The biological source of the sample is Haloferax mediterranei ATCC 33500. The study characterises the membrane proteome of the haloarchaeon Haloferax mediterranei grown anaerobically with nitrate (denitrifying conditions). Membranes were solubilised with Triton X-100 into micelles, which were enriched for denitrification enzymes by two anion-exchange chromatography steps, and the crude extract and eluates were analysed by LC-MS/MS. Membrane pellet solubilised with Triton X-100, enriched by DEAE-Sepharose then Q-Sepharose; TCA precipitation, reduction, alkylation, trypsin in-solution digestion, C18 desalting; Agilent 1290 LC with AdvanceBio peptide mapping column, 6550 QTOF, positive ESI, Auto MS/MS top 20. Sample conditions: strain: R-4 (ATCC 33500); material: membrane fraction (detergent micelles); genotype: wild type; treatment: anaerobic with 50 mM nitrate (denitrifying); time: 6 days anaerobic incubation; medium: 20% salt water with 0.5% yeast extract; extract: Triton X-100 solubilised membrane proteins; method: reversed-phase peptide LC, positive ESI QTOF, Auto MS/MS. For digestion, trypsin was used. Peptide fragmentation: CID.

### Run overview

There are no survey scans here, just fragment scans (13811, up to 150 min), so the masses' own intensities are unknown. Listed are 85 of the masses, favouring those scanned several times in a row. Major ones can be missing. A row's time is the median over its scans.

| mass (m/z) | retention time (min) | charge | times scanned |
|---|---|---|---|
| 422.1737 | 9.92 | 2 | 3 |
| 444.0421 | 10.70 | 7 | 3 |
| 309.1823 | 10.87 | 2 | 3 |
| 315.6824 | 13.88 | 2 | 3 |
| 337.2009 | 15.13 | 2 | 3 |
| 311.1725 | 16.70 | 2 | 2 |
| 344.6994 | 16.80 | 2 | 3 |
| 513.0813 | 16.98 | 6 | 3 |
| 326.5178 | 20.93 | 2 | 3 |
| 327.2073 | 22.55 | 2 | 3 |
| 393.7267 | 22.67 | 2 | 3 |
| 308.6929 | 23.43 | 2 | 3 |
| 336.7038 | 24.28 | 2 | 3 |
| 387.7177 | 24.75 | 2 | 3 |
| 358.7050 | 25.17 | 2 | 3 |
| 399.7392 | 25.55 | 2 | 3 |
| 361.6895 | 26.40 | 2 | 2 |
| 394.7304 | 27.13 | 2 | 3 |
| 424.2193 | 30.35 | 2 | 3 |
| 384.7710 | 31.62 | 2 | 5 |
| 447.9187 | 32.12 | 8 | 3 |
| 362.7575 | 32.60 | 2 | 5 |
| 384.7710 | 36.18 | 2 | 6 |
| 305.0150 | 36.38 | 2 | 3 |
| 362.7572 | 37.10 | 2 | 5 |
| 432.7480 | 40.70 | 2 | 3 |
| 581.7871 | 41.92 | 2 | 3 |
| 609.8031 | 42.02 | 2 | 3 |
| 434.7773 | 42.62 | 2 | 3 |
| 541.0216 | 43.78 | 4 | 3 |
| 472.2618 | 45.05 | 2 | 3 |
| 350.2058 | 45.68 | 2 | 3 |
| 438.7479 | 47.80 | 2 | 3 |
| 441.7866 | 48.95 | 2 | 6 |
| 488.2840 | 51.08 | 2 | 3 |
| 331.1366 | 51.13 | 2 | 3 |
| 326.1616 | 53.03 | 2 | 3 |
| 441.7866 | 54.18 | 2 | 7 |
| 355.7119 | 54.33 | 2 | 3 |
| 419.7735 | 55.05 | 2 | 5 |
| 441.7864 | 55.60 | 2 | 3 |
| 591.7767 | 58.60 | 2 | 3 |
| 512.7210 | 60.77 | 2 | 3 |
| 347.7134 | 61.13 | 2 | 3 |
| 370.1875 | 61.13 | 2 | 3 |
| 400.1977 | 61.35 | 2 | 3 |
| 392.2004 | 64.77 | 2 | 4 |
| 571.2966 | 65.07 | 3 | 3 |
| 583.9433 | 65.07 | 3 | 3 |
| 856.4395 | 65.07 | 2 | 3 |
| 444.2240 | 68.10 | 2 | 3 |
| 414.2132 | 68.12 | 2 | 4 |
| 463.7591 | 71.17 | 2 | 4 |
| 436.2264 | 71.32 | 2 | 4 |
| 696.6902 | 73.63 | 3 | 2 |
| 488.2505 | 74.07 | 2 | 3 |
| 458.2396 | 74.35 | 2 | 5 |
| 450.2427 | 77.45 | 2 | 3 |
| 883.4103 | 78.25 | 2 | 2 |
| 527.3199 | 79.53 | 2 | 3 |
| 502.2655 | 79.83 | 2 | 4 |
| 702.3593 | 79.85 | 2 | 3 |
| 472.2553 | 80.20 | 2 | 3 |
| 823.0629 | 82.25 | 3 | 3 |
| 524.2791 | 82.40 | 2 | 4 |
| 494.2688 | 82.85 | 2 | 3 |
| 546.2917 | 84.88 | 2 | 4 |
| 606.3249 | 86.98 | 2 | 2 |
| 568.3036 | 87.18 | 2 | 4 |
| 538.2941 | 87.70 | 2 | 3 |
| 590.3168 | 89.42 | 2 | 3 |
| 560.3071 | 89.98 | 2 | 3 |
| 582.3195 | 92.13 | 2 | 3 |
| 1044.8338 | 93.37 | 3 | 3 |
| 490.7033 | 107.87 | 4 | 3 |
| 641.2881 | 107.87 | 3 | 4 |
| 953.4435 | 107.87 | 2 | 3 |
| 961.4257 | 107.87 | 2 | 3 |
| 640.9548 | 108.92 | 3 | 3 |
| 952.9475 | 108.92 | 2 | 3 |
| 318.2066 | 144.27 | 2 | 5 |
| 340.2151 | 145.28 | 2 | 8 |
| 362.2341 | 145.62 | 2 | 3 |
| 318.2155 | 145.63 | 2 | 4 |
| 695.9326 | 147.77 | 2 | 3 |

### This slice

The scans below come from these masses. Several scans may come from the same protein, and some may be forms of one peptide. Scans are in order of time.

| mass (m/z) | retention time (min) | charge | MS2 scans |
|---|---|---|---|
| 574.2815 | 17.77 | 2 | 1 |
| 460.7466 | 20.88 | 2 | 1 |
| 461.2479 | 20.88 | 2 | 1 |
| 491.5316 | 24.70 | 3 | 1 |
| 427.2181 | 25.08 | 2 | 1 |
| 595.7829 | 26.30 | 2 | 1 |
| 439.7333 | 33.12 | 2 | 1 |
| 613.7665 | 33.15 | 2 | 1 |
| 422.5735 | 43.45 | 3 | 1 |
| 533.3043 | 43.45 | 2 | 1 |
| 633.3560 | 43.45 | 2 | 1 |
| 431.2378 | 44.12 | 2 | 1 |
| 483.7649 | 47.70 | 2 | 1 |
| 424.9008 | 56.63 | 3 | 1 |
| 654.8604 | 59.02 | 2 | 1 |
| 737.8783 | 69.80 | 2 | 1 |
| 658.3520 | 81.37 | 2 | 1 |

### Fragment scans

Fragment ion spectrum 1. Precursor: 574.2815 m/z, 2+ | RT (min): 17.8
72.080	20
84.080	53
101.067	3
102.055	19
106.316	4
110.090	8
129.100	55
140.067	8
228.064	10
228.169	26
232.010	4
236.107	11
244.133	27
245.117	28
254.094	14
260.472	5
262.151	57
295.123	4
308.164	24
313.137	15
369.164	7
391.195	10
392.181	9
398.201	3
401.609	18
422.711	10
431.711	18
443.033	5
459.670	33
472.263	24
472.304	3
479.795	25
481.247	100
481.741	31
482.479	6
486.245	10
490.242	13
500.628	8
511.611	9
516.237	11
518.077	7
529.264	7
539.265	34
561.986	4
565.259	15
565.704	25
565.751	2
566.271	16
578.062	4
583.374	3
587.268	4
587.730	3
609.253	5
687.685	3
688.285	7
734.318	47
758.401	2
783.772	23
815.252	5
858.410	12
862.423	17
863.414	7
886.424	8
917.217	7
Best candidate: ADVKDEVESR [0.95]
Matched peaks:
y8²⁺: 481.247
y2: 262.151
Imm-K-NH3: 84.080
y6: 734.318
Imm-V: 72.080
Imm-E: 102.055
y7²⁺: 431.711
y7: 862.423
y7-H2O²⁺: 422.711
y3: 391.195
b8: 886.424
b5: 529.264

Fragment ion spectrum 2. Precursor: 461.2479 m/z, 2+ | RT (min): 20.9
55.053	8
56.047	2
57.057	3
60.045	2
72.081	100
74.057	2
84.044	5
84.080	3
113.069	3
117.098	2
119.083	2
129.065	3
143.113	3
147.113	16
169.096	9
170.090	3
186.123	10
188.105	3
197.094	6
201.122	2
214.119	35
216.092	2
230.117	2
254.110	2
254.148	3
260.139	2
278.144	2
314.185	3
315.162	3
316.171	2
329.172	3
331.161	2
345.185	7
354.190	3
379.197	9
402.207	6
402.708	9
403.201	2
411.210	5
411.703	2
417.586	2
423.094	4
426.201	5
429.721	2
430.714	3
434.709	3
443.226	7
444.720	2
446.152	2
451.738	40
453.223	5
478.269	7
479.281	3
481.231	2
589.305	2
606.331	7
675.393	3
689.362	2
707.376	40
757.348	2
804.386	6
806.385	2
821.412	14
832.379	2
Best candidate: VNTQVTMK via the M+1 peak [0.99]
Matched peaks:
Imm-V: 72.081
precursor-H2O²⁺: 451.738
y6: 707.376
b2: 214.119
y1: 147.113
y7: 821.412
a2: 186.123
y3: 379.197
y7-H2O²⁺ isotope: 402.708
y4: 478.269
b4: 443.226
y6-H2O²⁺: 345.185
y5: 606.331
y7-H2O²⁺: 402.207
b2-NH3: 197.094
y7-NH3: 804.386
y7²⁺: 411.210
b4-NH3: 426.201
Imm-Q-NH3: 84.044
b3: 315.162
Imm-K-NH3: 84.080
y6²⁺: 354.190
VT internal: 201.122
y5-NH3: 589.305
y6-H2O: 689.362
b7-NH3: 757.348

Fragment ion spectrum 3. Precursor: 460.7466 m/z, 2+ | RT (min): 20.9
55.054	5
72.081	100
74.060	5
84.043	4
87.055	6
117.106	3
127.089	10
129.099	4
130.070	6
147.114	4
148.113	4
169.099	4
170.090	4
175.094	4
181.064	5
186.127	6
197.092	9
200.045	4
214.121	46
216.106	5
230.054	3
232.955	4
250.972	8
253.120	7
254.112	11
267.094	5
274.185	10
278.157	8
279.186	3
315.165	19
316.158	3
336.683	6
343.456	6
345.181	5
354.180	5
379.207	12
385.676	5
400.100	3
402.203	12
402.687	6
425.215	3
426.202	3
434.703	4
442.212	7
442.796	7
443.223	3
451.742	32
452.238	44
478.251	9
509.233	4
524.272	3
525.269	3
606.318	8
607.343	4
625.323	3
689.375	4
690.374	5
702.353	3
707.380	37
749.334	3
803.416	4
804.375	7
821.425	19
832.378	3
Best candidate: VNTQVTMK [0.99]
Matched peaks:
Imm-V: 72.081
b2: 214.121
precursor-NH3²⁺: 452.238
y6: 707.380
precursor-H2O²⁺: 451.742
y7: 821.425
b3: 315.165
y7-H2O²⁺: 402.203
y3: 379.207
b2-NH3: 197.092
y5: 606.318
y2: 278.157
Imm-N: 87.055
a2: 186.127
y6-H2O²⁺: 345.181
Imm-T: 74.060
Imm-Q-NH3: 84.043
y1: 147.114
y6-H2O: 689.375
y7-H2O: 803.416
b4-H2O: 425.215
b4: 443.223
b5-H2O: 524.272
b6-H2O: 625.323
b4-NH3: 426.202
b5-NH3: 525.269

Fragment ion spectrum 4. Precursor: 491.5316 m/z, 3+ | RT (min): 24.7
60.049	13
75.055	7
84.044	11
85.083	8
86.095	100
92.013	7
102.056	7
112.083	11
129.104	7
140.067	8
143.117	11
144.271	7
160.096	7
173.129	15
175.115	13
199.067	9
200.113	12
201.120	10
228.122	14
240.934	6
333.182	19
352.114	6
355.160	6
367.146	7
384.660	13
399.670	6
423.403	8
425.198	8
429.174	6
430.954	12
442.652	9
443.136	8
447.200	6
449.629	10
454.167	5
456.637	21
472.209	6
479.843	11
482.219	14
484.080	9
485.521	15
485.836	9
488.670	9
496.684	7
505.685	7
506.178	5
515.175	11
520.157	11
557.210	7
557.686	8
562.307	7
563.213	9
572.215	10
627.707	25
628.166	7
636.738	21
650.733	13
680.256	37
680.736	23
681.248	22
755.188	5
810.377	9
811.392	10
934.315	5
Best candidate: not identified

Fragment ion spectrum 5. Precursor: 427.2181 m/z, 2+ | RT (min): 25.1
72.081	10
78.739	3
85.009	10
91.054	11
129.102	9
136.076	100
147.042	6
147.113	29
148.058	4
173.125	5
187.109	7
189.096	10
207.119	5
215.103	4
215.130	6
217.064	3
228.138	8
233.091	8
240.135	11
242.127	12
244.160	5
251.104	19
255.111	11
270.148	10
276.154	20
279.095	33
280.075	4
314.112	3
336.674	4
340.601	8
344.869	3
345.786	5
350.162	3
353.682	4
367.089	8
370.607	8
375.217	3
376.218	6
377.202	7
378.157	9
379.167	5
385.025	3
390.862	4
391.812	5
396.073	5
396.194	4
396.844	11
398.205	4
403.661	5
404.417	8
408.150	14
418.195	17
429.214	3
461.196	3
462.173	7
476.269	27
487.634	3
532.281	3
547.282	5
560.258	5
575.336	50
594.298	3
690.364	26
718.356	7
Best candidate: YDVTVEK [0.99]
Matched peaks:
Imm-Y: 136.076
y5: 575.336
b2: 279.095
y1: 147.113
y4: 476.269
y6: 690.364
y2: 276.154
a2: 251.104
Imm-V: 72.081
y1-H2O: 129.102
DV internal: 215.103
b4-H2O: 461.196

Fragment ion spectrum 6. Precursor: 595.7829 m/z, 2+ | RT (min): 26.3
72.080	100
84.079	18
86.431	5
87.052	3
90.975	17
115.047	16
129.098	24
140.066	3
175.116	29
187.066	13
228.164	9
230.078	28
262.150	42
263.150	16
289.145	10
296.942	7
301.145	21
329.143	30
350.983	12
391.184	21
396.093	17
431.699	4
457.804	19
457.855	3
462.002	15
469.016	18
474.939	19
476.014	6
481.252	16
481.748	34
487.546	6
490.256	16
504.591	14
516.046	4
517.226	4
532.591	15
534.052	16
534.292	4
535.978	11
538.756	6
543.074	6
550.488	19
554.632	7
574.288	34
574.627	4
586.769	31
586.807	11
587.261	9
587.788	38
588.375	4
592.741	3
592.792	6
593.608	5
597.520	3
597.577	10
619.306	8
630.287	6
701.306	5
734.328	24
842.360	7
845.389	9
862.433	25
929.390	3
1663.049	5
Compared with scan 1, the neutral mass is about 43.00 Da heavier. The peaks in common include scan 1's y2, y6, y7 and y8²⁺.
Best candidate: [Carbamyl]-ADVKDEVESR [0.90]
Matched peaks:
Imm-V: 72.080
y2: 262.150
precursor-H2O²⁺: 586.769
b3: 329.143
y1: 175.116
b2: 230.078
y7: 862.433
y6: 734.328
a3: 301.145
y3: 391.184
y4: 490.256
y8²⁺: 481.252
y7-NH3: 845.389
precursor-NH3²⁺: 587.261
y5: 619.306
y9²⁺: 538.756
b6: 701.306

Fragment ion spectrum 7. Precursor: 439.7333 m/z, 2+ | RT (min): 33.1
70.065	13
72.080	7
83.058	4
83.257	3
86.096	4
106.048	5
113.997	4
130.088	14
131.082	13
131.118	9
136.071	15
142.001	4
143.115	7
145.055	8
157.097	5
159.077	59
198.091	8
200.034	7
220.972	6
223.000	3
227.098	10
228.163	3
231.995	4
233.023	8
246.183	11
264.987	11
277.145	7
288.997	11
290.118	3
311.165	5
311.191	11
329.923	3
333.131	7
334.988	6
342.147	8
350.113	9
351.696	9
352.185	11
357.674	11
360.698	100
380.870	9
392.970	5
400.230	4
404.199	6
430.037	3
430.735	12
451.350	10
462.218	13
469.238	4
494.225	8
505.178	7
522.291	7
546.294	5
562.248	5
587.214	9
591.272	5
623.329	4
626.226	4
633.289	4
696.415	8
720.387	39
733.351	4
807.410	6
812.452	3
Best candidate: ASPTFEVK [0.95]
Matched peaks:
y6²⁺: 360.698
b2: 159.077
y6: 720.387
y1-NH3: 130.088
Imm-P: 70.065
a2: 131.082
precursor-H2O²⁺: 430.735
y6-NH3²⁺: 352.185
y2: 246.183
y6-H2O²⁺: 351.696
y4: 522.291
Imm-V: 72.080
y7: 807.410
b6: 633.289
y5: 623.329

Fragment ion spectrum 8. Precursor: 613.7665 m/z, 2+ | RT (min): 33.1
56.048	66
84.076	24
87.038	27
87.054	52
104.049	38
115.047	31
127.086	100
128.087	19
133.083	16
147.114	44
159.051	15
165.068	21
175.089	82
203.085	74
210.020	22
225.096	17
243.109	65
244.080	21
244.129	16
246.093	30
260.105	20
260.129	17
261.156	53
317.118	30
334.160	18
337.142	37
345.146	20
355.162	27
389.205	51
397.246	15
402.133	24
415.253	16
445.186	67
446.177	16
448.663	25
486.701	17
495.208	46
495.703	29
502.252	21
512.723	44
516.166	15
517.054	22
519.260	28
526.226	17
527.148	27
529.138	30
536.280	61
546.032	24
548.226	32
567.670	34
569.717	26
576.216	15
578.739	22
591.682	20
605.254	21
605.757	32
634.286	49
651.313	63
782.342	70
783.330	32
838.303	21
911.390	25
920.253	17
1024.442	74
Best candidate: AMNQMDFQNK [0.99]
Matched peaks:
a2: 175.089
b2: 203.085
y8: 1024.442
y6: 782.342
b4: 445.186
y5: 651.313
y4: 536.280
y2: 261.156
Imm-N: 87.054
y5-NH3: 634.286
y1: 147.114
y8²⁺: 512.723
y4-NH3: 519.260
precursor-NH3²⁺: 605.254
y2-NH3: 244.129
b5: 576.216

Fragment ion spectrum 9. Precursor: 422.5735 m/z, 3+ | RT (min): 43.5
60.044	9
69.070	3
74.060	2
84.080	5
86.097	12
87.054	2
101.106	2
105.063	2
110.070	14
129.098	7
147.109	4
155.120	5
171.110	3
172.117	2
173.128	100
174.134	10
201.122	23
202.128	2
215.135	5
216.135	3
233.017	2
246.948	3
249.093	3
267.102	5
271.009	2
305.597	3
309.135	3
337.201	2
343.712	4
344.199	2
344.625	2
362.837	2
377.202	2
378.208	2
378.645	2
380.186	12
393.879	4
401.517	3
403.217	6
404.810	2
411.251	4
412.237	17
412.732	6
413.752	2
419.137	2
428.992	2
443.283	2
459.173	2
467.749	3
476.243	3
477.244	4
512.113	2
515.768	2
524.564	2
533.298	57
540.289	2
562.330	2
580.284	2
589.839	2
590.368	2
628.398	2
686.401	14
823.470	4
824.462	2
Best candidate: SIIEHPLVTEK [0.99]
Matched peaks:
a2: 173.128
y9²⁺: 533.298
b2: 201.122
y7²⁺: 412.237
Imm-H: 110.070
y6: 686.401
Imm-L/I: 86.097
a1: 60.044
Imm-K-NH3: 84.080
IEHP internal: 477.244
y6²⁺: 343.712
y7: 823.470
y8-H2O²⁺: 467.749
Imm-K: 101.106
y10²⁺: 589.839
y1²⁺: 74.060
y3: 377.202

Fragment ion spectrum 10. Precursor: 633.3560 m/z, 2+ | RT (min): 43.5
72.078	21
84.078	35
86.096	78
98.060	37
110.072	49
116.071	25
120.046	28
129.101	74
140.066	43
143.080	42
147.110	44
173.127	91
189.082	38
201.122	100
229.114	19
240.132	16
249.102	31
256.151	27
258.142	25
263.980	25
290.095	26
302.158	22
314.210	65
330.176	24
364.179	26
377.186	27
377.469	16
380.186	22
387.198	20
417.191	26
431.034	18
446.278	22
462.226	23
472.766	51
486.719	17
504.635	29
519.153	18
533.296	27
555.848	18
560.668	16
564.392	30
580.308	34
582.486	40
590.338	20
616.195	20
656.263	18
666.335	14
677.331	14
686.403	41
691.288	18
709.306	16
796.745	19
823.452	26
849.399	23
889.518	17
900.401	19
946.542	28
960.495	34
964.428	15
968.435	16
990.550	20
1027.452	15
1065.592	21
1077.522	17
Same neutral mass as scan 9, in a different charge state and at about the same time. The peaks in common include scan 9's b2, y6, y7 and y9²⁺.
Best candidate: SIIEHPLVTEK [0.99]
Matched peaks:
b2: 201.122
a2: 173.127
Imm-L/I: 86.096
y1-H2O: 129.101
b3: 314.210
Imm-H: 110.072
y1: 147.110
y6: 686.403
b5: 580.308
y9²⁺: 533.296
y7: 823.452
y2-H2O: 258.142
b6-H2O²⁺: 330.176
Imm-V: 72.078
y9: 1065.592
b9: 990.550
b8: 889.518

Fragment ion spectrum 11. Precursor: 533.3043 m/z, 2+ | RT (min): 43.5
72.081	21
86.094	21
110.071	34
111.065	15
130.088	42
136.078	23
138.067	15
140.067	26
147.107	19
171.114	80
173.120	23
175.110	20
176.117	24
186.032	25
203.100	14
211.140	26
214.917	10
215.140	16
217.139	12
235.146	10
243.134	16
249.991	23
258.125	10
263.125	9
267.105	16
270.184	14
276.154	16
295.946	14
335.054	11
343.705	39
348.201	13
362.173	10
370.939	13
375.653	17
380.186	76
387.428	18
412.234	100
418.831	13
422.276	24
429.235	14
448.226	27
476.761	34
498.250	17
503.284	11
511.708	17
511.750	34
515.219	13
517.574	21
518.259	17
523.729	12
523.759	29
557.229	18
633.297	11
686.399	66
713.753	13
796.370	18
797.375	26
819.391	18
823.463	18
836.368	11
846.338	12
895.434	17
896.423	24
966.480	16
Relative to scan 9, this peptide measures about 200.10 Da lighter. Shared peaks include that scan's y6, y6²⁺, y7 and y7²⁺.
Best candidate: IEHPLVTEK [0.75]
Matched peaks:
y7²⁺: 412.234
b3: 380.186
y6: 686.399
y1-NH3: 130.088
y6²⁺: 343.705
y8²⁺: 476.761
Imm-H: 110.071
Imm-L/I: 86.094
Imm-V: 72.081
y7: 823.463
y2: 276.154
b2: 243.134
a2: 215.140
HPL internal: 348.201
b3-H2O: 362.173

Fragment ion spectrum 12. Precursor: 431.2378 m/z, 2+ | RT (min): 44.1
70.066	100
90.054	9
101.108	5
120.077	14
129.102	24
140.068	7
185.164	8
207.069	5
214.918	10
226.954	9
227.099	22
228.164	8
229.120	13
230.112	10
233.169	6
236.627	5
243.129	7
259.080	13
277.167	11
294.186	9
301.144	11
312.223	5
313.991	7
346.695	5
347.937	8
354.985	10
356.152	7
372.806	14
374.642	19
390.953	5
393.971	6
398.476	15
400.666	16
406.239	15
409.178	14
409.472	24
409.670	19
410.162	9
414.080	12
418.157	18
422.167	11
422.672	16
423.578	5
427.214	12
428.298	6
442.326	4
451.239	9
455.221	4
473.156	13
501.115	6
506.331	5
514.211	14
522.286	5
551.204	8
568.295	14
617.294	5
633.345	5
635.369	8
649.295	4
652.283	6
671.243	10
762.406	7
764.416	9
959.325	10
Best candidate: PEEVLFK [0.98]
Matched peaks:
Imm-P: 70.066
y1-H2O: 129.102
b2: 227.099
b5: 568.295
a4: 427.214
y2: 294.186
y6: 764.416
y5: 635.369
Imm-K: 101.108
y4: 506.331
b4: 455.221

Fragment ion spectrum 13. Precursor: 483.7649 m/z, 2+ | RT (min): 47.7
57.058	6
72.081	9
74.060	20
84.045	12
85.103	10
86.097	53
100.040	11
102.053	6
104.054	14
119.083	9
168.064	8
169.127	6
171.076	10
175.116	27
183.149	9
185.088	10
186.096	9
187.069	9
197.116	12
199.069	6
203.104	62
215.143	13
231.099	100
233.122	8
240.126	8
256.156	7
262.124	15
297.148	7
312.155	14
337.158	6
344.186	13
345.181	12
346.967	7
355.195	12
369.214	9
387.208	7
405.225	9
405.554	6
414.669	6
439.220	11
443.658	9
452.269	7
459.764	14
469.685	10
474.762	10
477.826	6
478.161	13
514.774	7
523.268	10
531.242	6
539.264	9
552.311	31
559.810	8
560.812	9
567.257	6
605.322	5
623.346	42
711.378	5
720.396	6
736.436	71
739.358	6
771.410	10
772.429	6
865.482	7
Best candidate: TEIATYLR [0.99]
Matched peaks:
b2: 231.099
y6: 736.436
a2: 203.104
Imm-L/I: 86.097
y5: 623.346
y4: 552.311
y1: 175.116
a1: 74.060
b3: 344.186
Imm-E-H2O: 84.045
precursor-H2O²⁺: 474.762
y7: 865.482

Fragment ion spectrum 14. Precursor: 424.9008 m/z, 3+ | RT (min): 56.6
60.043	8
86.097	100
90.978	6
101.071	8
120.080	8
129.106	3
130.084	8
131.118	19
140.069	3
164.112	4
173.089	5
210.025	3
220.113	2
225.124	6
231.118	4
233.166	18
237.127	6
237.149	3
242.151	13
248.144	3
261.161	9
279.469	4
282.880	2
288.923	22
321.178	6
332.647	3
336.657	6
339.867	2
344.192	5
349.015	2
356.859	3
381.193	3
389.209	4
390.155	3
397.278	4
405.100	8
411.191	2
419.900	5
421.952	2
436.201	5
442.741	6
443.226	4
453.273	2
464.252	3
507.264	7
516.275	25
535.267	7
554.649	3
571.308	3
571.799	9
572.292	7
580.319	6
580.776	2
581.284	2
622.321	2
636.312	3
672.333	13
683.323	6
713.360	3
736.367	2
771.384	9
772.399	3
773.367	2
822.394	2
Best candidate: LQFIVHVDSSK [0.99]
Matched peaks:
Imm-L/I: 86.097
y9²⁺: 516.275
FI-CO internal: 233.166
y6: 672.333
b2: 242.151
FI internal: 261.161
y10-NH3²⁺: 571.799
Imm-F: 120.080
Imm-S: 60.043
y1-NH3: 130.084
Imm-Q: 101.071
y9-H2O²⁺: 507.264
y5: 535.267
b2-NH3: 225.124
y8²⁺: 442.741
y3: 321.178
y10²⁺: 580.319
y4: 436.201
y10-H2O²⁺: 571.308

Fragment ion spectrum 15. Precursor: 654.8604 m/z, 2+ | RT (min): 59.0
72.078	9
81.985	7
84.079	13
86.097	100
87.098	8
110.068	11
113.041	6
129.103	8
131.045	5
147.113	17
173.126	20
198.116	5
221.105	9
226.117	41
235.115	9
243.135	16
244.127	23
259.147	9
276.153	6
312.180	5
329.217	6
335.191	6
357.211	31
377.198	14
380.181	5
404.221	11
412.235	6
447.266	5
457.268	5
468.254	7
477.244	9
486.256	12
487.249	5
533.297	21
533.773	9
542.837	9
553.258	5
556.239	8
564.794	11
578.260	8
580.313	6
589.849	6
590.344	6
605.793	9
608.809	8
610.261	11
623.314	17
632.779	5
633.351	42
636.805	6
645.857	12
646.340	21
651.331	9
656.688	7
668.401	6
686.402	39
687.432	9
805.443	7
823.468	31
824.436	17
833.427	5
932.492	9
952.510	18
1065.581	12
Compared with scan 9, this peptide measures about 43.01 Da heavier. Shared peaks include scan 9's y3, y6, y7, y7²⁺, y9²⁺ and y10²⁺. Moved by the same mass: scan 9's b2 to 244.127.
Best candidate: [Carbamyl]-SIIEHPLVTEK [0.90]
Matched peaks:
Imm-L/I: 86.097
b2-H2O: 226.117
y6: 686.402
b3: 357.211
y7: 823.468
b2: 244.127
precursor-NH3²⁺: 646.340
y9²⁺: 533.297
y8: 952.510
b5: 623.314
y1: 147.113
IE internal: 243.135
y3: 377.198
Imm-K-NH3: 84.079
b4: 486.256
precursor-H2O²⁺: 645.857
y9: 1065.581
Imm-V: 72.078
IEHP internal: 477.244
y1-H2O: 129.103
b4-H2O: 468.254
y7-H2O: 805.443
a3: 329.217
y2: 276.153
y6-H2O: 668.401
y7²⁺: 412.235
y6-NH3²⁺: 335.191
y10²⁺: 589.849
b1: 131.045

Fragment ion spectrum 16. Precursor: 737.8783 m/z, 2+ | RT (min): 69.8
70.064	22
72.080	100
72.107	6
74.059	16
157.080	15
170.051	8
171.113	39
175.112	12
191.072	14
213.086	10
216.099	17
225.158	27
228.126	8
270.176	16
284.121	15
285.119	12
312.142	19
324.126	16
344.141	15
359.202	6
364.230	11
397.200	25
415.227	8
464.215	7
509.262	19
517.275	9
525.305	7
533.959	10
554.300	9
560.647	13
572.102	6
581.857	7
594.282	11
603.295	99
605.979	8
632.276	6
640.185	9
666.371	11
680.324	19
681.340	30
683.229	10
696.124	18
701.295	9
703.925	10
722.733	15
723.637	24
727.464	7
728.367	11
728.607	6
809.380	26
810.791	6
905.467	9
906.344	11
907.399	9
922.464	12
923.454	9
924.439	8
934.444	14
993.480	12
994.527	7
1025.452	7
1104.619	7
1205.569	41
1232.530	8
Best candidate: IGVPDAIEGTAFER [0.90]
Matched peaks:
Imm-V: 72.080
y11²⁺: 603.295
y11: 1205.569
b2: 171.113
y13²⁺: 681.340
y7: 809.380
Imm-P: 70.064
Imm-T: 74.059
y8: 922.464
y11-H2O²⁺: 594.282
PD internal: 213.086

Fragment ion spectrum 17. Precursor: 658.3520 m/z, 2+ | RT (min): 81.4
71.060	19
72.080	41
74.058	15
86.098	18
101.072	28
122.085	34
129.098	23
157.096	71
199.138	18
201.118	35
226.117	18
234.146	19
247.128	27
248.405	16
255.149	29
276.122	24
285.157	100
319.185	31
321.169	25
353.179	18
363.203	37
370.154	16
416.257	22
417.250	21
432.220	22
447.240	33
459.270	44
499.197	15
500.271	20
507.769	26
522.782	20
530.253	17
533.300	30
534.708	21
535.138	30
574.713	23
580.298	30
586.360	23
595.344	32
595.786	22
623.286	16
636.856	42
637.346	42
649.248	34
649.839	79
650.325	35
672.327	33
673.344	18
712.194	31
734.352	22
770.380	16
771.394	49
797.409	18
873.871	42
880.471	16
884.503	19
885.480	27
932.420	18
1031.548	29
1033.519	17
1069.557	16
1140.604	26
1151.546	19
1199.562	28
Compared with scan 14, this peptide measures about 43.01 Da heavier. The peaks in common include that scan's y3 and y6. Moved by the same mass: scan 14's b2 to 285.157.
Best candidate: [Carbamyl]-LQFIVHVDSSK [0.90]
Matched peaks:
b2: 285.157
precursor-NH3²⁺: 649.839
b1: 157.096
y7: 771.394
Imm-V: 72.080
y6: 672.327
y10²⁺: 580.298
y9: 1031.548
Imm-Q: 101.072
y9-NH3²⁺: 507.769
y3: 321.169
b3: 432.220
y2: 234.146
Imm-L/I: 86.098

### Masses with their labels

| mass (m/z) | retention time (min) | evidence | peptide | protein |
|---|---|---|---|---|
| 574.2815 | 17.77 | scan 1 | ADVKDEVESR | rplW |
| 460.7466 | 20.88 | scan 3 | VNTQVTMK | rplW |
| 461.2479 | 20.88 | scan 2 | VNTQVTMK via the M+1 peak | rplW |
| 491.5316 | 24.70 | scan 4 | no label | - |
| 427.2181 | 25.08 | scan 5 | YDVTVEK | rplW |
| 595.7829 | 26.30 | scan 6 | [Carbamyl]-ADVKDEVESR | rplW |
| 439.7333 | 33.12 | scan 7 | ASPTFEVK | Amphi-Trp domain-containing protein (I3R711) |
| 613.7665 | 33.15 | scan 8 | AMNQMDFQNK | rplW |
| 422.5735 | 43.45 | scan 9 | SIIEHPLVTEK | rplW |
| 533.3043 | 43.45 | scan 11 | IEHPLVTEK (uncertain) | rplW, if the peptide is right |
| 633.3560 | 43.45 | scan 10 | SIIEHPLVTEK | rplW |
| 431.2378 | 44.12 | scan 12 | PEEVLFK | Amphi-Trp domain-containing protein (I3R711) |
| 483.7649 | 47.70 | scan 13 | TEIATYLR | Amphi-Trp domain-containing protein (I3R711) |
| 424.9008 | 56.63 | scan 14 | LQFIVHVDSSK | rplW |
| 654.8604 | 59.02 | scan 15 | [Carbamyl]-SIIEHPLVTEK | rplW |
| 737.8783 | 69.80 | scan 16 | IGVPDAIEGTAFER | mscS |
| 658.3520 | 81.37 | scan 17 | [Carbamyl]-LQFIVHVDSSK | rplW |

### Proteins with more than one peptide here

- Scans 1, 2, 3, 5, 6, 8, 9, 10, 14, 15 and 17: 6 peptides of Large ribosomal subunit protein uL23 (rplW, I3R7Q7). These scans cover residues 2-58 of its 83 residues. Scan 11 may belong here too.
- Scans 7, 12 and 13: 3 peptides of Amphi-Trp domain-containing protein (HFX_2334, I3R711). These scans cover residues 2-8, 16-23 and 50-57 of its 94 residues.